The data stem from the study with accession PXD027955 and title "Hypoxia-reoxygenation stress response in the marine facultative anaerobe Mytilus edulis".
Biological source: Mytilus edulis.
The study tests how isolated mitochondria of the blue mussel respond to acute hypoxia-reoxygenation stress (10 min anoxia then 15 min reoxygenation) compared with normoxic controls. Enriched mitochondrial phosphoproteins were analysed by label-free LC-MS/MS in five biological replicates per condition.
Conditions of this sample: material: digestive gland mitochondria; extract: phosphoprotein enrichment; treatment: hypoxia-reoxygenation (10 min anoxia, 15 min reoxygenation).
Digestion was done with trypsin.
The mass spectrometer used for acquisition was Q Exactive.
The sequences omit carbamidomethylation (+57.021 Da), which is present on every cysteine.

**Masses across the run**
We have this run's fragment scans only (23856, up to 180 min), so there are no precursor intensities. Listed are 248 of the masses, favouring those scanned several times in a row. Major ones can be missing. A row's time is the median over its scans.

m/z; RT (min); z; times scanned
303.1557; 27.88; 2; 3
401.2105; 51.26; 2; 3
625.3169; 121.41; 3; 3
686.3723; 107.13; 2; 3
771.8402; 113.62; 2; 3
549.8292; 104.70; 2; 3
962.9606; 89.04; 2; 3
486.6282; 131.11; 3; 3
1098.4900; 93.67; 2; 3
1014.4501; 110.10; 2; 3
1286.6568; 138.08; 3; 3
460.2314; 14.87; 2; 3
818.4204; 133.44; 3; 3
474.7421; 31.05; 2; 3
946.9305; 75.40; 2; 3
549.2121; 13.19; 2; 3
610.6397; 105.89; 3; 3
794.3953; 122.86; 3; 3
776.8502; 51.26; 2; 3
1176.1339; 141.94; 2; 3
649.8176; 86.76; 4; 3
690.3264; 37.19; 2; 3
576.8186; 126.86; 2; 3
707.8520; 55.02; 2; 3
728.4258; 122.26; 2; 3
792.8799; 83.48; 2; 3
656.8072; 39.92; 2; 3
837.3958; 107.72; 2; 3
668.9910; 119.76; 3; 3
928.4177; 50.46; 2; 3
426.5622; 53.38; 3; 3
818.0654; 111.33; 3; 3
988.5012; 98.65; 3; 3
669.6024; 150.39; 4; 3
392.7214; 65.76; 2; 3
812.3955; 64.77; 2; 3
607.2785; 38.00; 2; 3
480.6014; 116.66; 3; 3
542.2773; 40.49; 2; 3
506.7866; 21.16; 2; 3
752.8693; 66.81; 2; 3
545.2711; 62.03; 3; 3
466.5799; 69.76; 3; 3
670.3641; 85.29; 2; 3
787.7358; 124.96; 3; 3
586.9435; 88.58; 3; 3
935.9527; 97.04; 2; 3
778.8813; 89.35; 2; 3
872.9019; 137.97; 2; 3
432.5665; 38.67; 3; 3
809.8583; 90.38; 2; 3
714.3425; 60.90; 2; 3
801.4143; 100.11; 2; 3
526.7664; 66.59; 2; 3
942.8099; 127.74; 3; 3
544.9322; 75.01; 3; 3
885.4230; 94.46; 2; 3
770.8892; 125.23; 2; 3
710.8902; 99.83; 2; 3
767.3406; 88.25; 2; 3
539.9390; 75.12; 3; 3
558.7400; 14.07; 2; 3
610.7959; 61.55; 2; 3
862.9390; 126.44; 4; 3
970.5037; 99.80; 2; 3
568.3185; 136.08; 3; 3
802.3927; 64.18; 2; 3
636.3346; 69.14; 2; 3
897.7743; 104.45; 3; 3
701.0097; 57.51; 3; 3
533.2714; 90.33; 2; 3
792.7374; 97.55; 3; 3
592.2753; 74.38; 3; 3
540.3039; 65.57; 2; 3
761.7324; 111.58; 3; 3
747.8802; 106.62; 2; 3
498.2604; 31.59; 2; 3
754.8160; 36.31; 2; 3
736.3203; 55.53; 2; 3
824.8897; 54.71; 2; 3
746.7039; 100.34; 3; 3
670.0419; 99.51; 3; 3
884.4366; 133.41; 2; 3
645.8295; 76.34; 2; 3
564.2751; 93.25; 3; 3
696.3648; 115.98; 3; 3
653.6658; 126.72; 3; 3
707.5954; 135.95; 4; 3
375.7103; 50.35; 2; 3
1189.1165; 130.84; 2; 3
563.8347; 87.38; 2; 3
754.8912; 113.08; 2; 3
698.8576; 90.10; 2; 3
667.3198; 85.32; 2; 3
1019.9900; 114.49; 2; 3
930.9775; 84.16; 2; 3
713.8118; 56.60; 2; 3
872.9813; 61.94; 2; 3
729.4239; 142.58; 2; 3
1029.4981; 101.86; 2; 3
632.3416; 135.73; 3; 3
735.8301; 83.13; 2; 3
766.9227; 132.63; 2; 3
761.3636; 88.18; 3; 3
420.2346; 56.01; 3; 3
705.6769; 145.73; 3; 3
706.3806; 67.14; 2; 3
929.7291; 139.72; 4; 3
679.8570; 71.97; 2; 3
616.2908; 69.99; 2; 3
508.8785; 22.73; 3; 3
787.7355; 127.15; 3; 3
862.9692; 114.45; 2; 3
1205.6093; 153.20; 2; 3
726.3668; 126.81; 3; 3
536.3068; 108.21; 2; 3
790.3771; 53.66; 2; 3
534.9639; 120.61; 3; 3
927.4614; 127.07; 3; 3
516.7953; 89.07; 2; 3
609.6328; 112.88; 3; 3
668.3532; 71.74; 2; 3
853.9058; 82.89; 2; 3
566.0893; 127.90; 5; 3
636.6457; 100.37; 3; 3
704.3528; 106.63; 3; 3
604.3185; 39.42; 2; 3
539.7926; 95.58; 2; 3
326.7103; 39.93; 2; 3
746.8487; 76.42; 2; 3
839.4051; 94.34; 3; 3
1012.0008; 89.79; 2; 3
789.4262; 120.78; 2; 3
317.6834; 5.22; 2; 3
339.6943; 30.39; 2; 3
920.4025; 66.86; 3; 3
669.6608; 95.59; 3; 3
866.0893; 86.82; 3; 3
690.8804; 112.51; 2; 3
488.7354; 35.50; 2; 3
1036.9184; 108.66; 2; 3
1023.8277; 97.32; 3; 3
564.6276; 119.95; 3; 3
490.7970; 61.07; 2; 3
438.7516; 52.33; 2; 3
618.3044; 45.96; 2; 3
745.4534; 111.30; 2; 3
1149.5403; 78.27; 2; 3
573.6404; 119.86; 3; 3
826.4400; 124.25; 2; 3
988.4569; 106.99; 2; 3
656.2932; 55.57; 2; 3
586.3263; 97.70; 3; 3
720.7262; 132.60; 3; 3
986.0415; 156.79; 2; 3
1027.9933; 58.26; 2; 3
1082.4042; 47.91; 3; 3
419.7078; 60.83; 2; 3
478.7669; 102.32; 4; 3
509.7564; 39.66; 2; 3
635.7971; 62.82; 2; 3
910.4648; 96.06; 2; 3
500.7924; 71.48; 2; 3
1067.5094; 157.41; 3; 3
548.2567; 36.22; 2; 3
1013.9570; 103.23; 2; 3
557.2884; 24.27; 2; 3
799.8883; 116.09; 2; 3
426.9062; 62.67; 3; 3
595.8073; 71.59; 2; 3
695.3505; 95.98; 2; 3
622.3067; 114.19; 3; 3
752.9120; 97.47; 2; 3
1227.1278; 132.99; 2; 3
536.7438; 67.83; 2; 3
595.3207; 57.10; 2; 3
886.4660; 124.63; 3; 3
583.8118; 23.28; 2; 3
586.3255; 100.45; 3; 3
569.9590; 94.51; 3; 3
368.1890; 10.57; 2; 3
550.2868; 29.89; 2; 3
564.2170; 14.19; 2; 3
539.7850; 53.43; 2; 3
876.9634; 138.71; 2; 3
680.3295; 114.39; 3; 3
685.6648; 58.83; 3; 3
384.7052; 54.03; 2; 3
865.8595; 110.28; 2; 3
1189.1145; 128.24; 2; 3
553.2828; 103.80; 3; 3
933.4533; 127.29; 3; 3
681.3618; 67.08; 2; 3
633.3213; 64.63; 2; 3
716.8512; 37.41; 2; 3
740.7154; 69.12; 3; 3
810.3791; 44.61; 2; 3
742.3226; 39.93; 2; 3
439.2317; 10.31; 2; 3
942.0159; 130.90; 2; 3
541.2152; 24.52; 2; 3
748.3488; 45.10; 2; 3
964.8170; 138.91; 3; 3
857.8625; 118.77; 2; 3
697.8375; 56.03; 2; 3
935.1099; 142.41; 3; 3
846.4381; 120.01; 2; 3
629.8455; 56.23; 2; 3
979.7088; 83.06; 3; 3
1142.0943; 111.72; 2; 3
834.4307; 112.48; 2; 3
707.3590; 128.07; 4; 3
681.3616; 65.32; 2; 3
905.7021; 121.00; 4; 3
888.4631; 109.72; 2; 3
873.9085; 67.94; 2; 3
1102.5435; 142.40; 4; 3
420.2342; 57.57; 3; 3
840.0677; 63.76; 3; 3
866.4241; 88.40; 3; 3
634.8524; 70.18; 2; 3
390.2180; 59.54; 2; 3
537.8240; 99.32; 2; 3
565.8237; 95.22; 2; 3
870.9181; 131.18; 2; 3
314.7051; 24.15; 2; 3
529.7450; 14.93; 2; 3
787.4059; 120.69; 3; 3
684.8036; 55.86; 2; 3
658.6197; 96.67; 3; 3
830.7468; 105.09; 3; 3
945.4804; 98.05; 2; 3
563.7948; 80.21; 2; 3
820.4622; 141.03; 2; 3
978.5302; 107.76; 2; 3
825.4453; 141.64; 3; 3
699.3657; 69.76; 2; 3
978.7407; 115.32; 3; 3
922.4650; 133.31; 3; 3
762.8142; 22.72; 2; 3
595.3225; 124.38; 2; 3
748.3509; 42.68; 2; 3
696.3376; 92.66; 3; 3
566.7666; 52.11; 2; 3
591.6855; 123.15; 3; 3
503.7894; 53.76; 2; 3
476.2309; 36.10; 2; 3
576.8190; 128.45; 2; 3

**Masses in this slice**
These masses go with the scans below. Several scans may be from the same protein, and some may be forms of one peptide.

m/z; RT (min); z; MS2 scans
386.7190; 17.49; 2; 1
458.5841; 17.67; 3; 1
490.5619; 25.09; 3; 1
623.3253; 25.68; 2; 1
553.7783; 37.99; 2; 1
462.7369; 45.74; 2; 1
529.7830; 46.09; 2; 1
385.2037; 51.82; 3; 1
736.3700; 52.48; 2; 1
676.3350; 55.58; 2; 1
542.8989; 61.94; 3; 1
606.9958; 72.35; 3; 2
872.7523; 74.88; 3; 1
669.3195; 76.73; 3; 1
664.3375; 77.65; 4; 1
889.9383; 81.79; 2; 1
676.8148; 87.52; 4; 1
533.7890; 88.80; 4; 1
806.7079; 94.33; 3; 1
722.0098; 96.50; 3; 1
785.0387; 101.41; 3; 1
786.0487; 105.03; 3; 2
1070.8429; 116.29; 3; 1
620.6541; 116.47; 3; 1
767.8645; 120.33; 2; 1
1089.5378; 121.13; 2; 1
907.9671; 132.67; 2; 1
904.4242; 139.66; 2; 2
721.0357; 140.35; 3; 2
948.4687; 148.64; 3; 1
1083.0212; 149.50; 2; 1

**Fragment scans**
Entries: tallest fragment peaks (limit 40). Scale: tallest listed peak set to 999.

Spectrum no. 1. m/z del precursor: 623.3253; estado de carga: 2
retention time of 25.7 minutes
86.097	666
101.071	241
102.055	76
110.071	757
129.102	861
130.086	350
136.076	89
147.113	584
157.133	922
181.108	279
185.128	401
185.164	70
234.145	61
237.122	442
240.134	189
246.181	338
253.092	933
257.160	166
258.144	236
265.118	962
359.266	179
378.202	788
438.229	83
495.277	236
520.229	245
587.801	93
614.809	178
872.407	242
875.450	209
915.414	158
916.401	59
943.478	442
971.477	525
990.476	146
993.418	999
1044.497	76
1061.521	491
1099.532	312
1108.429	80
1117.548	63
Fragment ions: 147.113 [y(1)]; 875.450 [y(7)]; 438.229 [y(7)++]; 990.476 [y(8)]; 1061.521 [y(9)]; 587.801 [y(10)++]; 185.128 [b(2)]; 872.407 [b(8)]; 971.477 [b(9)]; 1099.532 [b(10)]; 129.102 [y(1)-H2O]; 130.086 [y(1)-NH3]; 257.160 [y(2)-H2O]; 258.144 [y(2)-NH3]; 1044.497 [y(9)-NH3]; 157.133 [a(2)]; 943.478 [a(9)]; 614.809 [prec-NH3++]; 86.097 [immonium L/I]; 101.071 [immonium Q]; 102.055 [immonium E]
Leading candidate: ALADERESVQK 99%
Protein: Spectrin beta chain (MEDL_33066, A0A8S3SLQ4)

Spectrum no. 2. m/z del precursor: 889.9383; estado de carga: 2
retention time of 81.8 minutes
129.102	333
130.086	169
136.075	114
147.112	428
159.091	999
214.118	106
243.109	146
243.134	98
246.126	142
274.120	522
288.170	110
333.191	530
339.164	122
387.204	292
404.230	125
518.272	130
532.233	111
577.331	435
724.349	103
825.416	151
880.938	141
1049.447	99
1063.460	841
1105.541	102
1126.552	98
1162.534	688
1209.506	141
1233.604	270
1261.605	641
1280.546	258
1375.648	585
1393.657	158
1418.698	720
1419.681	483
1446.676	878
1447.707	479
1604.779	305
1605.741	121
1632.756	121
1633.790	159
Fragment ions: 147.112 [y(1)]; 333.191 [y(2)]; 404.230 [y(3)]; 518.272 [y(4)]; 825.416 [y(13)++]; 243.134 [b(2)]; 1063.460 [b(8)]; 532.233 [b(8)++]; 1162.534 [b(9)]; 1261.605 [b(10)]; 1375.648 [b(11)]; 1446.676 [b(12)]; 1632.756 [b(13)]; 129.102 [y(1)-H2O]; 130.086 [y(1)-NH3]; 387.204 [y(3)-NH3]; 339.164 [b(3)-H2O]; 1233.604 [a(10)]; 880.938 [prec-H2O++]; 214.118 [internal VN]; 136.075 [immonium Y]; 159.091 [immonium W]
Leading candidate: EINYREEEVVNAWK 99%
Protein: Spectrin beta chain (MEDL_33066, A0A8S3SLQ4)

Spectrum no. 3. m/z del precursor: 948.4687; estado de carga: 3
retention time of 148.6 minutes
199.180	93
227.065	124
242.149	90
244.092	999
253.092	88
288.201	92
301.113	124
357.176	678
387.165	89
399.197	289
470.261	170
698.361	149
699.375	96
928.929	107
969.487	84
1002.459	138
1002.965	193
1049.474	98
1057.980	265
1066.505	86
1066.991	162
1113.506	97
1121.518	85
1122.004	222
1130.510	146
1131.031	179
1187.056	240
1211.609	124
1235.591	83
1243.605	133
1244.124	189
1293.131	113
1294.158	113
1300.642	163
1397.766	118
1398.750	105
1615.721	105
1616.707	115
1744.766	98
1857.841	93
Fragment ions: 399.197 [y(3)]; 698.361 [y(5)]; 969.487 [y(7)]; 1211.609 [y(9)]; 1615.721 [y(12)]; 928.929 [y(14)++]; 1002.459 [y(15)++]; 1066.505 [y(16)++]; 1130.510 [y(17)++]; 1187.056 [y(18)++]; 1243.605 [y(19)++]; 244.092 [b(2)]; 357.176 [b(3)]; 470.261 [b(4)]; 1057.980 [y(16)-NH3++]; 1121.518 [y(17)-H2O++]; 1122.004 [y(17)-NH3++]; 227.065 [b(2)-NH3]; 242.149 [internal QL]; 253.092 [internal HD]; 1002.965 [y(15)++ M+1]
Leading candidate: DQLLLQQFLQECDELRDWLHDK with an M+1 precursor 99%
Protein: Spectrin beta chain (MEDL_33066, A0A8S3SLQ4)

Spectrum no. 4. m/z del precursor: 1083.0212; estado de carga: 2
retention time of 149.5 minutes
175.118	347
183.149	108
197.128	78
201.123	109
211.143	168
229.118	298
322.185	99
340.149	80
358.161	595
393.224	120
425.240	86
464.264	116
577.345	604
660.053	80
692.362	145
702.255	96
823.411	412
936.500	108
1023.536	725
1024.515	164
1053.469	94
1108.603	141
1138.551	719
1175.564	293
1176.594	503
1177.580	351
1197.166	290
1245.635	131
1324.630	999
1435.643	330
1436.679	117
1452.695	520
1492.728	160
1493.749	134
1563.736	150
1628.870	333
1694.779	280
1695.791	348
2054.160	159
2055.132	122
Fragment ions: 175.118 [y(1)]; 322.185 [y(2)]; 393.224 [y(3)]; 464.264 [y(4)]; 577.345 [y(5)]; 692.362 [y(6)]; 823.411 [y(7)]; 936.500 [y(8)]; 1023.536 [y(9)]; 1138.551 [y(10)]; 1324.630 [y(11)]; 1452.695 [y(12)]; 1694.779 [y(14)]; 229.118 [b(2)]; 358.161 [b(3)]; 1435.643 [y(12)-NH3]; 1563.736 [y(13)-NH3]; 340.149 [b(3)-H2O]; 201.123 [a(2)]; 1695.791 [y(14) M+1]
Leading candidate: IDEINQQWDSLMDLAAFR 99%
Protein: Spectrin beta chain (MEDL_33066, A0A8S3SLQ4)

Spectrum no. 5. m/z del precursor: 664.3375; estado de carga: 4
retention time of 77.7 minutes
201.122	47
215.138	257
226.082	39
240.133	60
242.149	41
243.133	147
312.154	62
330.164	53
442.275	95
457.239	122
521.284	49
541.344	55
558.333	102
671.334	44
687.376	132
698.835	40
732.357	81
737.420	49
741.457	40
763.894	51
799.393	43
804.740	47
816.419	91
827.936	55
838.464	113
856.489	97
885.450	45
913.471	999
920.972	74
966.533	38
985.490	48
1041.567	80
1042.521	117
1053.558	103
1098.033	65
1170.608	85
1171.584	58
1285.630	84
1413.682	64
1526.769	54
Fragment ions: 558.333 [y(5)]; 687.376 [y(6)]; 816.419 [y(7)]; 913.471 [y(8)]; 457.239 [y(8)++]; 1041.567 [y(9)]; 521.284 [y(9)++]; 1170.608 [y(10)]; 1285.630 [y(11)]; 1413.682 [y(12)]; 1526.769 [y(13)]; 763.894 [y(13)++]; 827.936 [y(14)++]; 885.450 [y(15)++]; 920.972 [y(16)++]; 985.490 [y(17)++]; 1042.521 [y(18)++]; 804.740 [y(21)+++]; 243.133 [b(2)]; 330.164 [b(3)]; 799.393 [y(7)-NH3]; 698.835 [y(12)-NH3++]; 1098.033 [y(19)-NH3++]; 312.154 [b(3)-H2O]; 215.138 [a(2)]; 201.122 [internal SL]; 242.149 [internal LQ]
Leading candidate: LESLQNEADKLQDEKPEEAQAIR 99%
Protein: Spectrin beta chain (MEDL_33066, A0A8S3SLQ4)

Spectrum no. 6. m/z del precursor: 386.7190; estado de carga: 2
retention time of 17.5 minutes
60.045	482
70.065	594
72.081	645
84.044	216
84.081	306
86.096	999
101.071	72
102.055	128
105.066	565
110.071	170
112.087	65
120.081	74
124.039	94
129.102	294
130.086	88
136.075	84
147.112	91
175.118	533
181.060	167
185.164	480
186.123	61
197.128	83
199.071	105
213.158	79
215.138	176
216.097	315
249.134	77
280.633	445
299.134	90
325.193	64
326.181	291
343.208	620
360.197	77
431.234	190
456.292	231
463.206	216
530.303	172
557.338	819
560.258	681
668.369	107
Fragment ions: 175.118 [y(1)]; 343.208 [y(3)]; 456.292 [y(4)]; 557.338 [y(5)]; 216.097 [b(2)]; 326.181 [y(3)-NH3]; 668.369 [y(6)-NH3]; 199.071 [b(2)-NH3]; 299.134 [b(3)-H2O]; 60.045 [a(1)]; 197.128 [internal TL-H2O]; 215.138 [internal TL]; 70.065 [immonium P]; 84.044 [immonium Q-NH3]; 86.096 [immonium L/I]; 101.071 [immonium Q]; 112.087 [immonium R-NH3]
Leading candidate: SQTLPAR 98%
Protein: Spectrin beta chain (MEDL_33066, A0A8S3SLQ4)

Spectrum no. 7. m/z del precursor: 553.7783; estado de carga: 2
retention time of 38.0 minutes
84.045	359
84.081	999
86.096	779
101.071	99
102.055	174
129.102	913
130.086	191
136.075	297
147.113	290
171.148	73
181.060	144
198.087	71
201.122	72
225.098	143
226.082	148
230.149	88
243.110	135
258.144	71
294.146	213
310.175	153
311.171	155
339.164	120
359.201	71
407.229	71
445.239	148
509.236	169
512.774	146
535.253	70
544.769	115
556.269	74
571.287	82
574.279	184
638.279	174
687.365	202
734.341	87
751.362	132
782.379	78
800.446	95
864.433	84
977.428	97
Fragment ions: 147.113 [y(1)]; 294.146 [y(2)]; 509.236 [y(4)]; 638.279 [y(5)]; 751.362 [y(6)]; 864.433 [y(7)]; 243.110 [b(2)]; 129.102 [y(1)-H2O]; 130.086 [y(1)-NH3]; 230.149 [y(2)-CH4SO]; 445.239 [y(4)-CH4SO]; 574.279 [y(5)-CH4SO]; 687.365 [y(6)-CH4SO]; 734.341 [y(6)-NH3]; 800.446 [y(7)-CH4SO]; 225.098 [b(2)-H2O]; 226.082 [b(2)-NH3]; 339.164 [b(3)-NH3]; 101.071 [a(1)]; 544.769 [prec-H2O++]; 84.045 [immonium E-H2O]; 84.081 [immonium K-NH3]; 86.096 [immonium L/I]; 102.055 [immonium E]
Leading candidate: QNLLESQM[+15.9949]K 99%
Protein: Spectrin beta chain (MEDL_33066, A0A8S3SLQ4)

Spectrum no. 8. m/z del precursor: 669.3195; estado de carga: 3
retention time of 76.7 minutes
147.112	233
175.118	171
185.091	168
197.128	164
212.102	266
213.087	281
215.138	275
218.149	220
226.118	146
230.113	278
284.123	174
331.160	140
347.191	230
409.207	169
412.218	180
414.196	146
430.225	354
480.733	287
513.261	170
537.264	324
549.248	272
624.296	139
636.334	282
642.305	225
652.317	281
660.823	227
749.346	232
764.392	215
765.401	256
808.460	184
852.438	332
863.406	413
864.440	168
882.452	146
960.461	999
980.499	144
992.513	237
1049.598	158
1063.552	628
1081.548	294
Fragment ions: 147.112 [y(1)]; 347.191 [y(3)]; 549.248 [y(5)]; 863.406 [y(8)]; 960.461 [y(9)]; 480.733 [y(9)++]; 230.113 [b(2)]; 331.160 [b(3)]; 212.102 [b(2)-H2O]; 213.087 [b(2)-NH3]; 414.196 [b(4)-H2O]; 513.261 [b(5)-H2O]; 412.218 [internal IPNS]; 430.225 [internal QTTV]
Leading candidate: TQTTVASEDIPNSLSDAEK 90%
Protein: Spectrin beta chain (MEDL_33066, A0A8S3SLQ4)

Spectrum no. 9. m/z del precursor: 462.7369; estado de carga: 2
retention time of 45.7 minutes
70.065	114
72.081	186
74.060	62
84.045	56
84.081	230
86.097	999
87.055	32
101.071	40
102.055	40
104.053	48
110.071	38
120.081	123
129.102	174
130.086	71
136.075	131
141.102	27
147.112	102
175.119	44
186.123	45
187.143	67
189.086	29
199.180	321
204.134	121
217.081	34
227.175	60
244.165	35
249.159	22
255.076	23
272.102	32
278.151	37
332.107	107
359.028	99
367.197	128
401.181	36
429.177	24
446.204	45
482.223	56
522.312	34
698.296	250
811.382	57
Fragment ions: 147.112 [y(1)]; 204.134 [y(2)]; 367.197 [y(3)]; 482.223 [y(4)]; 698.296 [y(6)]; 811.382 [y(7)]; 227.175 [b(2)]; 129.102 [y(1)-H2O]; 130.086 [y(1)-NH3]; 186.123 [y(2)-H2O]; 199.180 [a(2)]; 189.086 [internal SE-CO]; 217.081 [internal SE]; 332.107 [internal SED]; 84.045 [immonium E-H2O]; 84.081 [immonium K-NH3]; 86.097 [immonium L/I]; 102.055 [immonium E]; 136.075 [immonium Y]
Leading candidate: LLSEDYGK 99%
Protein: Spectrin beta chain (MEDL_33066, A0A8S3SLQ4)

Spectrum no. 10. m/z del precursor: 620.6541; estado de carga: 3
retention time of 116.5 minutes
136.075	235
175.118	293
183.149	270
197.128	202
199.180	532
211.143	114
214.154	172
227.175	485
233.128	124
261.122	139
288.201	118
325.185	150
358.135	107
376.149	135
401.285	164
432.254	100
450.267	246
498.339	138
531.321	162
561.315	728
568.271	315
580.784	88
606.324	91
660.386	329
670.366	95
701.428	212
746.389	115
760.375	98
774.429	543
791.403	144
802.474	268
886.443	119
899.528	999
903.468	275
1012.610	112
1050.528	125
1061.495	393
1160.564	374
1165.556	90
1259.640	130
Fragment ions: 175.118 [y(1)]; 288.201 [y(2)]; 401.285 [y(3)]; 561.315 [y(4)]; 791.403 [y(6)]
Leading candidate: VIASCVSKHSETCLIR 70%; or other 30%
Protein: Uncharacterized protein (MEDL_5510, A0A8S3Q3V4), if the peptide is right
Further peaks fit a co-eluting peptide: LLLPTGLVGLSR, charge 2, m/z 619.90; its peaks: 227.175 [b(2)]; 432.254 [y(4)]; 531.321 [y(5)]; 701.428 [y(7)]; 802.474 [y(8)]; 899.528 [y(9)]; 1012.610 [y(10)]

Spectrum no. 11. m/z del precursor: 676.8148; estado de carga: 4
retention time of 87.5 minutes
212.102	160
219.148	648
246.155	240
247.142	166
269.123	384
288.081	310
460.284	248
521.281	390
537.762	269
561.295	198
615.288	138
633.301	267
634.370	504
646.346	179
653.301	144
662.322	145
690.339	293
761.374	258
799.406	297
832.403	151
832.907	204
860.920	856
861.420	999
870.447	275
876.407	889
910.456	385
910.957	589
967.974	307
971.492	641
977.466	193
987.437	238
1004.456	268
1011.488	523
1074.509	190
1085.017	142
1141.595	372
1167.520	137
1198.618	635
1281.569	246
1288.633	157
Fragment ions: 832.403 [y(13)++]; 860.920 [y(14)++]; 910.456 [y(15)++]; 967.974 [y(16)++]; 1011.488 [y(17)++]; 1085.017 [y(18)++]; 247.142 [b(2)]; 219.148 [a(2)]; 288.081 [internal DGD]; 832.907 [y(13)++ M+1]; 861.420 [y(14)++ M+1]; 910.957 [y(15)++ M+1]
Leading candidate: FVDGDFSDVGGYRPCEQEVIKER with an M+2 precursor 90%
Protein: Spectrin beta chain (MEDL_33066, A0A8S3SLQ4)

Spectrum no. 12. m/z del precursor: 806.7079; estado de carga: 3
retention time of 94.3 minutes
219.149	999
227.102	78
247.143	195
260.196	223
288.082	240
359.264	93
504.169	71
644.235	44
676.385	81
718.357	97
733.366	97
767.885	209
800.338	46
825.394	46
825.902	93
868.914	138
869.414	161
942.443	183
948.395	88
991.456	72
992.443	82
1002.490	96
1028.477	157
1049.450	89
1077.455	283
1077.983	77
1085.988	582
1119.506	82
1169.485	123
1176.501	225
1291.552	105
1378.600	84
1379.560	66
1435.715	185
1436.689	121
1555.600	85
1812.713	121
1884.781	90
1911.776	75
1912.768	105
Fragment ions: 260.196 [y(2)]; 359.264 [y(3)]; 1002.490 [y(8)]; 718.357 [y(12)++]; 767.885 [y(13)++]; 825.394 [y(14)++]; 868.914 [y(15)++]; 942.443 [y(16)++]; 1028.477 [y(18)++]; 1085.988 [y(19)++]; 247.143 [b(2)]; 991.456 [y(17)-NH3++]; 1911.776 [b(17)-H2O]; 1912.768 [b(17)-NH3]; 219.149 [a(2)]; 288.082 [internal DGD]; 644.235 [internal PCEQE]; 825.902 [y(14)++ M+1]; 869.414 [y(15)++ M+1]
Leading candidate: FVDGDFSDVGGYRPCEQEVIK with an M+1 precursor 99%
Protein: Spectrin beta chain (MEDL_33066, A0A8S3SLQ4)

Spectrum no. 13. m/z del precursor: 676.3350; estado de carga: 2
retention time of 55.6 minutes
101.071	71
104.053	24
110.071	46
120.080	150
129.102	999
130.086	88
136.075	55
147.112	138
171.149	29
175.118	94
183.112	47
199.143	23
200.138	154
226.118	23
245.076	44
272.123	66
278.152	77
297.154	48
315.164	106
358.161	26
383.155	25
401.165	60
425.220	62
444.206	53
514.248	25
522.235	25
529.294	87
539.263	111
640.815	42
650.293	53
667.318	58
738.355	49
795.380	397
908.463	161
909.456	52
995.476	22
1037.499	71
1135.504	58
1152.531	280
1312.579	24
Fragment ions: 147.112 [y(1)]; 278.152 [y(2)]; 425.220 [y(3)]; 539.263 [y(4)]; 667.318 [y(5)]; 738.355 [y(6)]; 795.380 [y(7)]; 908.463 [y(8)]; 1037.499 [y(9)]; 1152.531 [y(10)]; 640.815 [y(11)++]; 200.138 [b(2)]; 315.164 [b(3)]; 444.206 [b(4)]; 129.102 [y(1)-H2O]; 130.086 [y(1)-NH3]; 522.235 [y(4)-NH3]; 650.293 [y(5)-NH3]; 1135.504 [y(10)-NH3]; 183.112 [b(2)-NH3]; 297.154 [b(3)-H2O]; 245.076 [internal DE]; 358.161 [internal DEI]; 101.071 [immonium Q]; 104.053 [immonium M]; 120.080 [immonium F]
Leading candidate: AKDEIGAQNFMK 99%
Protein: Spectrin beta chain (MEDL_33066, A0A8S3SLQ4)

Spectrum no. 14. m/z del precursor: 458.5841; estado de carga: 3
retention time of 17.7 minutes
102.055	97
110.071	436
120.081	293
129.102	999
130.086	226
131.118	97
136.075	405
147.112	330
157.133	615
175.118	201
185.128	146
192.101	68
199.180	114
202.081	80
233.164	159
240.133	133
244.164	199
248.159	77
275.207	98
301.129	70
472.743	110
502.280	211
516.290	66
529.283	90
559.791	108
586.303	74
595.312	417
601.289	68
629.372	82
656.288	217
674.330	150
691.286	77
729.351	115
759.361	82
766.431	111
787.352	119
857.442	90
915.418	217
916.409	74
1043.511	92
Against scan 1, this peptide measures about 128.09 Da heavier. Shared peaks include that scan's b(2) and y(1). Shifted by that mass, divided by the ion's charge: scan 1's y(7)++ to 502.280 (y(8)++ here).
Fragment ions: 147.112 [y(1)]; 275.207 [y(2)]; 502.280 [y(8)++]; 559.791 [y(9)++]; 595.312 [y(10)++]; 185.128 [b(2)]; 129.102 [y(1)-H2O]; 130.086 [y(1)-NH3]; 586.303 [y(10)-H2O++]; 157.133 [a(2)]; 102.055 [immonium E]
Leading candidate: ALADERESVQKK 90%
Protein: Spectrin beta chain (MEDL_33066, A0A8S3SLQ4)

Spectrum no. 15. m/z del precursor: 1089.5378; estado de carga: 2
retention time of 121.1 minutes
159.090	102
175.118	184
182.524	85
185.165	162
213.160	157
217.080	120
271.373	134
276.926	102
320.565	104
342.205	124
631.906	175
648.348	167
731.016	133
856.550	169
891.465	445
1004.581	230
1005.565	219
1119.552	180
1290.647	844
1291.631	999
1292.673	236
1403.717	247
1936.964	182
Fragment ions: 175.118 [y(1)]; 648.348 [y(5)]; 891.465 [y(8)]; 1290.647 [y(12)]; 1403.717 [y(13)]; 213.160 [b(2)]; 342.205 [b(3)]; 185.165 [a(2)]; 217.080 [internal ES]
Leading candidate: VIESTDELGNDLSGVMTLQR with an M+1 precursor 85%; or other 15%
Protein: Spectrin beta chain (MEDL_33066, A0A8S3SLQ4)

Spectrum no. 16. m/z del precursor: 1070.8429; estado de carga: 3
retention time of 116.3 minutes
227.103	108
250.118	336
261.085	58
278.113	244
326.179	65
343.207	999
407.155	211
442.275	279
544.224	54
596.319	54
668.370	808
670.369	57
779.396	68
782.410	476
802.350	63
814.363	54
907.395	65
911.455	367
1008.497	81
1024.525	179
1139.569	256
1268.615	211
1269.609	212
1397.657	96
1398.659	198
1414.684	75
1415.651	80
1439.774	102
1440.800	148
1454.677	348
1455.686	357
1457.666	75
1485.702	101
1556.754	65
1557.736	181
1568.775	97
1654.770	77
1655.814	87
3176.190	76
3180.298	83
Fragment ions: 343.207 [y(3)]; 442.275 [y(4)]; 668.370 [y(6)]; 782.410 [y(7)]; 911.455 [y(8)]; 1024.525 [y(9)]; 1139.569 [y(10)]; 1268.615 [y(11)]; 1397.657 [y(12)]; 1454.677 [y(13)]; 1654.770 [y(15)]; 278.113 [b(2)]; 407.155 [b(3)]; 1414.684 [b(12)]; 1485.702 [b(13)]; 1556.754 [b(14)]; 326.179 [y(3)-NH3]; 261.085 [b(2)-NH3]; 250.118 [a(2)]; 227.103 [internal PE]; 1269.609 [y(11) M+1]; 1455.686 [y(13) M+1]
Leading candidate: NYESTIQALHEQAASLGEEDLENPEVPAR 99%
Protein: Spectrin beta chain (MEDL_33066, A0A8S3SLQ4)

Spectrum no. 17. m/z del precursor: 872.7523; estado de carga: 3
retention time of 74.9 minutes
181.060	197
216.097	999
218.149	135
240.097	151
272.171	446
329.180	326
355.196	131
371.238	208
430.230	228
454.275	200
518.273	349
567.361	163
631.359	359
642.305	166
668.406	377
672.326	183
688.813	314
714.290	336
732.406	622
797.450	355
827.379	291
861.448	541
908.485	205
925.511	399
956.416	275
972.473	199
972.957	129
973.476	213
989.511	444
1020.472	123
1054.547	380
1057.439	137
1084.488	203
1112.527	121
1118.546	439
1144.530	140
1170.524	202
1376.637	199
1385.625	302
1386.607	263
Fragment ions: 272.171 [y(2)]; 371.238 [y(3)]; 518.273 [y(4)]; 631.359 [y(5)]; 732.406 [y(6)]; 861.448 [y(7)]; 989.511 [y(8)]; 1118.546 [y(9)]; 972.957 [y(16)++]; 1144.530 [y(19)++]; 216.097 [b(2)]; 329.180 [b(3)]; 672.326 [b(6)]; 1385.625 [b(12)]; 454.275 [y(4)-CH4SO]; 567.361 [y(5)-CH4SO]; 668.406 [y(6)-CH4SO]; 797.450 [y(7)-CH4SO]; 925.511 [y(8)-CH4SO]; 972.473 [y(8)-NH3]; 1054.547 [y(9)-CH4SO]; 355.196 [internal PEK]; 714.290 [internal PEKEDD]; 973.476 [y(8)-NH3 M+1]
Leading candidate: SQLSQQPEKEDDIEQETIM[+15.9949]VPR 99%
Protein: Large ribosomal subunit protein bL19m (MEDL_9361, A0A8S3QL13)

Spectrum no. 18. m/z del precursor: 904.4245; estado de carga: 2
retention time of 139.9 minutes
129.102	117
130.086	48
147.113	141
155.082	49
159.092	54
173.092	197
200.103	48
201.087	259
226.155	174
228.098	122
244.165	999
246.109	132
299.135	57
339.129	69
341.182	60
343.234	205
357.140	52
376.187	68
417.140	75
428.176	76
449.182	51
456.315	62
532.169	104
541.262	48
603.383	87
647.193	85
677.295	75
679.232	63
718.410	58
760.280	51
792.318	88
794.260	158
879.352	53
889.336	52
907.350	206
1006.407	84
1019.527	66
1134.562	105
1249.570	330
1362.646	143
Fragment ions: 147.113 [y(1)]; 244.165 [y(2)]; 343.234 [y(3)]; 456.315 [y(4)]; 603.383 [y(5)]; 718.410 [y(6)]; 1019.527 [y(8)]; 1134.562 [y(9)]; 1249.570 [y(10)]; 1362.646 [y(11)]; 201.087 [b(2)]; 129.102 [y(1)-H2O]; 130.086 [y(1)-NH3]; 226.155 [y(2)-H2O]; 428.176 [b(5)-H2O]; 541.262 [b(6)-H2O]; 173.092 [a(2)]; 228.098 [internal SGT-H2O]; 246.109 [internal SGT]; 376.187 [internal DFL]; 417.140 [internal DDW]; 449.182 [internal WDF]; 532.169 [internal DDDW]; 159.092 [immonium W]
Leading candidate: AESGTLDDDWDFLVPK 75%; or other 25%

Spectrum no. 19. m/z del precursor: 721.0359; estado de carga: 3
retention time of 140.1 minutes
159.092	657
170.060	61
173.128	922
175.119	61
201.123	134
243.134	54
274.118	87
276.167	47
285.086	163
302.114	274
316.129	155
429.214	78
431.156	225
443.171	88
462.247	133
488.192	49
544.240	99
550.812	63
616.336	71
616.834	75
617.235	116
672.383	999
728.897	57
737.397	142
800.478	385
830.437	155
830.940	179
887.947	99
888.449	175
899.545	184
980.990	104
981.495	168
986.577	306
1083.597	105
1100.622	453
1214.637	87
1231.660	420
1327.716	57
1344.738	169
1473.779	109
Fragment ions: no assignments
Leading candidate: not identified

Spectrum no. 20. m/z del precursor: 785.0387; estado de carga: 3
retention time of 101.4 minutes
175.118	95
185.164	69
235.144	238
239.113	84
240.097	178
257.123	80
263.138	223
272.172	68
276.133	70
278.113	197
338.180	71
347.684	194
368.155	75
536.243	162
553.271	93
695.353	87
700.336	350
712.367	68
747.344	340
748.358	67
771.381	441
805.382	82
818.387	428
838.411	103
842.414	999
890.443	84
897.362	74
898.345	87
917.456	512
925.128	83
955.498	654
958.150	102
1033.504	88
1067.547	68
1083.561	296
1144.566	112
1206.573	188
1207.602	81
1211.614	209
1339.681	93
Fragment ions: 175.118 [y(1)]; 338.180 [y(2)]; 553.271 [y(4)]; 700.336 [y(5)]; 771.381 [y(6)]; 842.414 [y(7)]; 955.498 [y(8)]; 1083.561 [y(9)]; 1211.614 [y(10)]; 1339.681 [y(11)]; 276.133 [b(2)]; 536.243 [y(4)-NH3]; 897.362 [b(8)-H2O]; 898.345 [b(8)-NH3]; 257.123 [internal QQ]
Leading candidate: QFANSM[+15.9949]YGVQQQLAAFNTYR 99%
Protein: Spectrin beta chain (MEDL_33066, A0A8S3SLQ4)

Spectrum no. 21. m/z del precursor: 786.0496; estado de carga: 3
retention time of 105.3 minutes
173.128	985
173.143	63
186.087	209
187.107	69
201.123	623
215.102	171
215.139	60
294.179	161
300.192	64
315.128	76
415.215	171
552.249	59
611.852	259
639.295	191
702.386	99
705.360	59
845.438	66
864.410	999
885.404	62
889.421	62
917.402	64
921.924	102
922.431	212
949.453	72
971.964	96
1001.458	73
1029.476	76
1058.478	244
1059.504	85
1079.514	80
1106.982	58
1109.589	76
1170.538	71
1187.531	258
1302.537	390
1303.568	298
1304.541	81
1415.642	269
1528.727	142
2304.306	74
Fragment ions: 294.179 [y(2)]; 639.295 [y(5)]; 864.410 [y(7)]; 1001.458 [y(8)]; 1058.478 [y(9)]; 1187.531 [y(10)]; 1302.537 [y(11)]; 1415.642 [y(12)]; 1528.727 [y(13)]; 921.924 [y(16)++]; 201.123 [b(2)]; 300.192 [b(3)]; 415.215 [b(4)]; 173.128 [a(2)]; 186.087 [internal GQ]; 187.107 [internal VD-CO]; 215.102 [internal VD]; 315.128 [internal GQE]; 922.431 [y(16)++ M+1]
Leading candidate: TVVDVGQELIDEGHPQSEEFK 99%
Protein: Spectrin beta chain (MEDL_33066, A0A8S3SLQ4)

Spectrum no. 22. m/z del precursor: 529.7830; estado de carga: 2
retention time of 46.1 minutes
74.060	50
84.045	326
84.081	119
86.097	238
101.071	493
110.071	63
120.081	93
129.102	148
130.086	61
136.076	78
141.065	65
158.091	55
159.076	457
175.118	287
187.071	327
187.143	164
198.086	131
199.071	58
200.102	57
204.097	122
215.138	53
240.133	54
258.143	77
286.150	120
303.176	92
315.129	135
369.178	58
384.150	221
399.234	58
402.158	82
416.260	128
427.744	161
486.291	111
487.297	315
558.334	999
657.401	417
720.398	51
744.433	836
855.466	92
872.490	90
Fragment ions: 175.118 [y(1)]; 303.176 [y(2)]; 416.260 [y(3)]; 487.297 [y(4)]; 558.334 [y(5)]; 657.401 [y(6)]; 744.433 [y(7)]; 872.490 [y(8)]; 187.071 [b(2)]; 315.129 [b(3)]; 402.158 [b(4)]; 158.091 [y(1)-NH3]; 286.150 [y(2)-NH3]; 399.234 [y(3)-NH3]; 855.466 [y(8)-NH3]; 427.744 [y(8)-H2O++]; 384.150 [b(4)-H2O]; 159.076 [a(2)]; 200.102 [internal AQ]; 240.133 [internal SVA-H2O]; 258.143 [internal SVA]; 84.045 [immonium Q-NH3]; 86.097 [immonium L/I]; 101.071 [immonium Q]
Leading candidate: DAQSVAALQR 99%
Protein: Spectrin beta chain (MEDL_33066, A0A8S3SLQ4)

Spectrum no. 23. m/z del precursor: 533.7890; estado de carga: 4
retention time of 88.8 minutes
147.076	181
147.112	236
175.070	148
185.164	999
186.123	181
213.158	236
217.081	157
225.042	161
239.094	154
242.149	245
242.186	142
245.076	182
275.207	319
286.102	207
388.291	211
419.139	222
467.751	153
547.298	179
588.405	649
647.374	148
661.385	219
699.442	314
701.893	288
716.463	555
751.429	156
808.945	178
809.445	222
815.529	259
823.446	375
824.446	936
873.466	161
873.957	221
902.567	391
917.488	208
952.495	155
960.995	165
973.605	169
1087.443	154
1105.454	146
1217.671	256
Fragment ions: 147.112 [y(1)]; 275.207 [y(2)]; 388.291 [y(3)]; 588.405 [y(5)]; 716.463 [y(6)]; 815.529 [y(7)]; 902.567 [y(8)]; 973.605 [y(9)]; 1217.671 [y(11)]; 701.893 [y(13)++]; 751.429 [y(14)++]; 808.945 [y(15)++]; 873.466 [y(16)++]; 213.158 [b(2)]; 699.442 [y(6)-NH3]; 185.164 [a(2)]; 147.076 [internal SS-CO]; 175.070 [internal SS]; 186.123 [internal GK]; 217.081 [internal SE]; 242.186 [internal LK]; 245.076 [internal ED]; 419.139 [internal SSED]; 809.445 [y(15)++ M+1]
Leading candidate: LVSSEDVGKDEASVQSLLKK 99%
Protein: Spectrin beta chain (MEDL_33066, A0A8S3SLQ4)

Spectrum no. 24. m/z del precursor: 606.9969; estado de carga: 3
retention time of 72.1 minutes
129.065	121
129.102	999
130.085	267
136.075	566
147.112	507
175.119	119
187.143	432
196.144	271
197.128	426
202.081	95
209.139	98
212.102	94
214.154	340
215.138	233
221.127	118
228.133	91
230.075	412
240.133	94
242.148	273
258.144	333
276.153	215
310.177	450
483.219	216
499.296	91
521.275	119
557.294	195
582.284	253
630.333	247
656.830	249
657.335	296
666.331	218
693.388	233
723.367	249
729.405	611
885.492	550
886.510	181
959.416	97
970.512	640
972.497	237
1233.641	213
Fragment ions: 147.112 [y(1)]; 276.153 [y(2)]; 970.512 [y(9)]; 242.148 [b(2)]; 129.102 [y(1)-H2O]; 130.085 [y(1)-NH3]; 258.144 [y(2)-H2O]; 723.367 [y(13)-H2O++]; 693.388 [b(6)-H2O]; 521.275 [b(9)-H2O++]; 557.294 [b(10)-NH3++]; 656.830 [b(12)-H2O++]; 657.335 [b(12)-NH3++]; 214.154 [a(2)]; 483.219 [internal PNAAE]; 582.284 [internal PNAAEV]
Leading candidate: QLLQVEHPNAAEVIEK with an M+1 precursor 80%; or other 20%
Protein: Spectrin beta chain (MEDL_33066, A0A8S3SLQ4), if the peptide is right

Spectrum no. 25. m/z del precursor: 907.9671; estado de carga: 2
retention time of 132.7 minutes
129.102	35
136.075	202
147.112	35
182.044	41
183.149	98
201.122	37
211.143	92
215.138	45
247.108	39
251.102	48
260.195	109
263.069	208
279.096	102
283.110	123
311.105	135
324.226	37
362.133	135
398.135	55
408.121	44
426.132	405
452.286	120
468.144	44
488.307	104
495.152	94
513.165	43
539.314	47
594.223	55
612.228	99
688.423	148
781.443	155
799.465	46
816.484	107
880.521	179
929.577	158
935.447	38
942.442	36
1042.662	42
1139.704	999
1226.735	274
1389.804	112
Fragment ions: 147.112 [y(1)]; 260.195 [y(2)]; 488.307 [y(4)]; 688.423 [y(6)]; 816.484 [y(7)]; 929.577 [y(8)]; 1042.662 [y(9)]; 1139.704 [y(10)]; 1226.735 [y(11)]; 1389.804 [y(12)]; 279.096 [b(2)]; 426.132 [b(3)]; 129.102 [y(1)-H2O]; 799.465 [y(7)-NH3]; 362.133 [b(3)-CH4SO]; 408.121 [b(3)-H2O]; 612.228 [b(5)-CH4SO]; 935.447 [b(8)-CH4SO]; 251.102 [a(2)]; 398.135 [a(3)]; 183.149 [internal PL-CO]; 201.122 [internal SI]; 211.143 [internal PL]; 263.069 [internal DM[+15.9949]]; 283.110 [internal M[+15.9949]Y-CO]; 311.105 [internal M[+15.9949]Y]; 324.226 [internal PLL]; 452.286 [internal PLLQ]; 513.165 [internal DM[+15.9949]YS]; 136.075 [immonium Y]
Leading candidate: YDM[+15.9949]YSPLLQSIEVLK 99%
Protein: Large ribosomal subunit protein bL19m (MEDL_9361, A0A8S3QL13)

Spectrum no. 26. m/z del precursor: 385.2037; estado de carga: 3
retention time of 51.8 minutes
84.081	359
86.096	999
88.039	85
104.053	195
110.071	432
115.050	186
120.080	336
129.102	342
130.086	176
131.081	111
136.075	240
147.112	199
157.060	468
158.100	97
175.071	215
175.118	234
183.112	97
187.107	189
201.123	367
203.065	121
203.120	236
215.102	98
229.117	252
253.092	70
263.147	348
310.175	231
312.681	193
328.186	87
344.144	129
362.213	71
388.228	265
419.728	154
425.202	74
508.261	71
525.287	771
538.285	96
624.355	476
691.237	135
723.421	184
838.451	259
Fragment ions: 175.118 [y(1)]; 388.228 [y(3)]; 525.287 [y(4)]; 263.147 [y(4)++]; 624.355 [y(5)]; 312.681 [y(5)++]; 723.421 [y(6)]; 362.213 [y(6)++]; 838.451 [y(7)]; 419.728 [y(7)++]; 203.065 [b(2)]; 508.261 [y(4)-NH3]; 175.071 [a(2)]; 187.107 [internal DV-CO]; 201.123 [internal DL-CO]; 215.102 [internal DV]; 229.117 [internal DL]; 328.186 [internal LDV]; 344.144 [internal DLD]; 86.096 [immonium L/I]; 88.039 [immonium D]; 110.071 [immonium H]
Leading candidate: SDLDVVHNVR 99%
Protein: long-chain-fatty-acid--CoA ligase (MEDL_45901, A0A8S3TID8)

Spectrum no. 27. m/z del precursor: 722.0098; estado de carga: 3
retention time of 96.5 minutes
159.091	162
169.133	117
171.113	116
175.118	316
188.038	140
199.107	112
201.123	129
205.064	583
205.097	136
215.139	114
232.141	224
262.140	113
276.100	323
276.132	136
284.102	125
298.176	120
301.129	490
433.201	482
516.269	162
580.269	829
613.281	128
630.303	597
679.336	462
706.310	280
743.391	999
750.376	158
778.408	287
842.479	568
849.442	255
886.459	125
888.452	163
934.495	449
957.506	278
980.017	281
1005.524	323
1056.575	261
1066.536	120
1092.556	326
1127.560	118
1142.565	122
Fragment ions: 175.118 [y(1)]; 232.141 [y(2)]; 516.269 [y(4)]; 630.303 [y(5)]; 743.391 [y(6)]; 1005.524 [y(8)]; 1092.556 [y(9)]; 199.107 [b(2)]; 298.176 [b(3)]; 613.281 [y(5)-NH3]; 171.113 [a(2)]; 159.091 [immonium W]
Leading candidate: TPVWN[+0.9840]DETQSYVLNFHGR 55%; or TPVWNDETQSYVLNFHGR with an M+1 precursor 20%; or TPVWNDETQ[+0.9840]SYVLNFHGR 15%
Protein: Tubby-like protein (MEDL_50632, A0A8S3U7M8)

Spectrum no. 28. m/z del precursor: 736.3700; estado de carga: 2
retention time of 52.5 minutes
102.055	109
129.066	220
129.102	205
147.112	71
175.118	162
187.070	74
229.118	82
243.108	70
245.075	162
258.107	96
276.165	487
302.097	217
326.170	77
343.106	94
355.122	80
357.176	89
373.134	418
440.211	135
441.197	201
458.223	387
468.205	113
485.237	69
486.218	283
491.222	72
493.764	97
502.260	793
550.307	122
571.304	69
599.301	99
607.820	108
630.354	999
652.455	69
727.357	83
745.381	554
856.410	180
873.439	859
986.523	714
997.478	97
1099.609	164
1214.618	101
Fragment ions: 175.118 [y(1)]; 276.165 [y(2)]; 502.260 [y(4)]; 630.354 [y(5)]; 745.381 [y(6)]; 873.439 [y(7)]; 986.523 [y(8)]; 493.764 [y(8)++]; 1099.609 [y(9)]; 550.307 [y(9)++]; 607.820 [y(10)++]; 129.066 [b(2)]; 258.107 [b(3)]; 373.134 [b(4)]; 486.218 [b(5)]; 599.301 [b(6)]; 727.357 [b(7)]; 485.237 [y(4)-NH3]; 856.410 [y(7)-NH3]; 355.122 [b(4)-H2O]; 468.205 [b(5)-H2O]; 458.223 [a(5)]; 571.304 [a(6)]; 187.070 [internal GE]; 229.118 [internal DL]; 245.075 [internal ED]; 302.097 [internal GED]; 357.176 [internal LQD]; 102.055 [immonium E]
Leading candidate: AGEDLLQDKPETR 99%
Protein: Spectrin beta chain (MEDL_33066, A0A8S3SLQ4)

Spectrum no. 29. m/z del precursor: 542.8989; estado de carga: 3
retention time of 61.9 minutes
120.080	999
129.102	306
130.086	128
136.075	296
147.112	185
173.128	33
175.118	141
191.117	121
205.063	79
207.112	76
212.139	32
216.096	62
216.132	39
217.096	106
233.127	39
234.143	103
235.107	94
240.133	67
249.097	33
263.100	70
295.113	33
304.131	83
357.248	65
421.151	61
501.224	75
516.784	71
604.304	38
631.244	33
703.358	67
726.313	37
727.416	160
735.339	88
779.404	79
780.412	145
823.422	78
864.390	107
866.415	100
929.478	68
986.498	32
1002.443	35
Fragment ions: 147.112 [y(1)]; 234.143 [y(2)]; 604.304 [y(6)]; 735.339 [y(7)]; 864.390 [y(8)]; 501.224 [y(9)++]; 263.100 [b(2)]; 129.102 [y(1)-H2O]; 130.086 [y(1)-NH3]; 216.132 [y(2)-H2O]; 235.107 [a(2)]; 120.080 [immonium F]
Leading candidate: FDSFEHEMNANASK 99%
Protein: Spectrin beta chain (MEDL_33066, A0A8S3SLQ4)

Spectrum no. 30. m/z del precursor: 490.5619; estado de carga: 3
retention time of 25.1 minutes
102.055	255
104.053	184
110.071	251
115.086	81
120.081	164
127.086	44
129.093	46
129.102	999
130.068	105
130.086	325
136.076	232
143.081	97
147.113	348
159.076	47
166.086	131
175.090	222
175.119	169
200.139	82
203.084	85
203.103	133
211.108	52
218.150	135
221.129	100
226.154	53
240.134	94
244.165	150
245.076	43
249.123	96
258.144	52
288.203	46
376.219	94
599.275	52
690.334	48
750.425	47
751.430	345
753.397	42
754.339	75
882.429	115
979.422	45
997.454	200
Fragment ions: 147.113 [y(1)]; 218.150 [y(2)]; 882.429 [y(7)]; 997.454 [y(8)]; 203.084 [b(2)]; 129.102 [y(1)-H2O]; 130.086 [y(1)-NH3]; 200.139 [y(2)-H2O]; 175.090 [a(2)]; 102.055 [immonium E]; 104.053 [immonium M]; 136.076 [immonium Y]
Leading candidate: MAAAQDETYRDAK 99%
Protein: Spectrin beta chain (MEDL_33066, A0A8S3SLQ4)

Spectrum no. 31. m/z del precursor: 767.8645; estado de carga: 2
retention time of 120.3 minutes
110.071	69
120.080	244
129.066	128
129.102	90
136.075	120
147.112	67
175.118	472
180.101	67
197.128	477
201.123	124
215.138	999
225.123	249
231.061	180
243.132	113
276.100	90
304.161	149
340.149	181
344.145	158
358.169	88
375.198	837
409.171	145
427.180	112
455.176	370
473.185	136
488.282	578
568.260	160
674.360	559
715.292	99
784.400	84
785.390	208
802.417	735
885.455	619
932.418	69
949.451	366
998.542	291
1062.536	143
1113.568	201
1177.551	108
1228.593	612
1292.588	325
Fragment ions: 175.118 [y(1)]; 304.161 [y(2)]; 375.198 [y(3)]; 488.282 [y(4)]; 674.360 [y(5)]; 802.417 [y(6)]; 949.451 [y(7)]; 1062.536 [y(8)]; 1292.588 [y(10)]; 243.132 [b(2)]; 473.185 [b(4)]; 358.169 [y(3)-NH3]; 784.400 [y(6)-H2O]; 785.390 [y(6)-NH3]; 885.455 [y(7)-CH4SO]; 932.418 [y(7)-NH3]; 998.542 [y(8)-CH4SO]; 1113.568 [y(9)-CH4SO]; 1228.593 [y(10)-CH4SO]; 225.123 [b(2)-H2O]; 340.149 [b(3)-H2O]; 455.176 [b(4)-H2O]; 568.260 [b(5)-H2O]; 715.292 [b(6)-H2O]; 215.138 [a(2)]; 231.061 [internal DD]; 276.100 [internal M[+15.9949]Q]; 344.145 [internal IDD]
Leading candidate: EIDDLM[+15.9949]QWIAER 99%
Protein: Spectrin beta chain (MEDL_33066, A0A8S3SLQ4)

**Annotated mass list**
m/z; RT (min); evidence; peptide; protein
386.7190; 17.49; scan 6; SQTLPAR; Spectrin beta chain (A0A8S3SLQ4)
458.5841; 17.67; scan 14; ALADERESVQKK; Spectrin beta chain (A0A8S3SLQ4)
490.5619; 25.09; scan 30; MAAAQDETYRDAK; Spectrin beta chain (A0A8S3SLQ4)
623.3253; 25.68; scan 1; ALADERESVQK; Spectrin beta chain (A0A8S3SLQ4)
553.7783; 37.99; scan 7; QNLLESQM[+15.9949]K; Spectrin beta chain (A0A8S3SLQ4)
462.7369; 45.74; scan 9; LLSEDYGK; Spectrin beta chain (A0A8S3SLQ4)
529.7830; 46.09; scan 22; DAQSVAALQR; Spectrin beta chain (A0A8S3SLQ4)
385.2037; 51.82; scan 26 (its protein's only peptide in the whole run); SDLDVVHNVR; long-chain-fatty-acid--CoA ligase (A0A8S3TID8) (rests on one peptide)
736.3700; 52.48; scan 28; AGEDLLQDKPETR; Spectrin beta chain (A0A8S3SLQ4)
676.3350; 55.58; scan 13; AKDEIGAQNFMK; Spectrin beta chain (A0A8S3SLQ4)
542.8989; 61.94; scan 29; FDSFEHEMNANASK; Spectrin beta chain (A0A8S3SLQ4)
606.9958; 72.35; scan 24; QLLQVEHPNAAEVIEK with an M+1 precursor (uncertain); Spectrin beta chain (A0A8S3SLQ4), if the peptide is right
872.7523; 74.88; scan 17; SQLSQQPEKEDDIEQETIM[+15.9949]VPR; Large ribosomal subunit protein bL19m (A0A8S3QL13)
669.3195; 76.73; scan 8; TQTTVASEDIPNSLSDAEK; Spectrin beta chain (A0A8S3SLQ4)
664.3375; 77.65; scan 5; LESLQNEADKLQDEKPEEAQAIR; Spectrin beta chain (A0A8S3SLQ4)
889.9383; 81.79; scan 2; EINYREEEVVNAWK; Spectrin beta chain (A0A8S3SLQ4)
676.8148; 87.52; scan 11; FVDGDFSDVGGYRPCEQEVIKER with an M+2 precursor; Spectrin beta chain (A0A8S3SLQ4)
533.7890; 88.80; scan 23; LVSSEDVGKDEASVQSLLKK; Spectrin beta chain (A0A8S3SLQ4)
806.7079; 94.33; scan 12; FVDGDFSDVGGYRPCEQEVIK with an M+1 precursor; Spectrin beta chain (A0A8S3SLQ4)
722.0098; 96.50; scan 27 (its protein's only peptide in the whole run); TPVWN[+0.9840]DETQSYVLNFHGR (uncertain); Tubby-like protein (A0A8S3U7M8) (rests on one peptide)
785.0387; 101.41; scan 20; QFANSM[+15.9949]YGVQQQLAAFNTYR; Spectrin beta chain (A0A8S3SLQ4)
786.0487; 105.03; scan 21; TVVDVGQELIDEGHPQSEEFK; Spectrin beta chain (A0A8S3SLQ4)
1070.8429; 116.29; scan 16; NYESTIQALHEQAASLGEEDLENPEVPAR; Spectrin beta chain (A0A8S3SLQ4)
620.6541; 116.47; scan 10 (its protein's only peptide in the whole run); VIASCVSKHSETCLIR (uncertain); Uncharacterized protein (A0A8S3Q3V4), if the peptide is right (rests on one peptide)
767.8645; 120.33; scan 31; EIDDLM[+15.9949]QWIAER; Spectrin beta chain (A0A8S3SLQ4)
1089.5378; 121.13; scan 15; VIESTDELGNDLSGVMTLQR with an M+1 precursor; Spectrin beta chain (A0A8S3SLQ4)
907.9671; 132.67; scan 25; YDM[+15.9949]YSPLLQSIEVLK; Large ribosomal subunit protein bL19m (A0A8S3QL13)
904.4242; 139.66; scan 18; AESGTLDDDWDFLVPK (uncertain); -
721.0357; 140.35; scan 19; unlabelled; -
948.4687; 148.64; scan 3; DQLLLQQFLQECDELRDWLHDK with an M+1 precursor; Spectrin beta chain (A0A8S3SLQ4)
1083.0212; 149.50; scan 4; IDEINQQWDSLMDLAAFR; Spectrin beta chain (A0A8S3SLQ4)

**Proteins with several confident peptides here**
- Scans 1, 2, 3, 4, 5, 6, 7, 8, 9, 11, 12, 13, 14, 15, 16, 20, 21, 22, 23, 28, 29, 30 and 31: 23 peptides of Spectrin beta chain (MEDL_33066, A0A8S3SLQ4). These scans cover residues 41-52, 277-296, 499-506, 542-564, 671-688, 718-737, 747-775, 801-814, 887-906, 922-944, 991-1009, 1183-1217, 1246-1258, 1332-1340, 1454-1474, 1531-1542, 1616-1627, 1745-1754, 1791-1804 and 2297-2303 of its 2323 residues. Scan 24 may belong here too.
- Scans 17 and 25: 2 peptides of Large ribosomal subunit protein bL19m (MEDL_9361, A0A8S3QL13). These scans cover residues 44-65 and 160-174 of its 299 residues.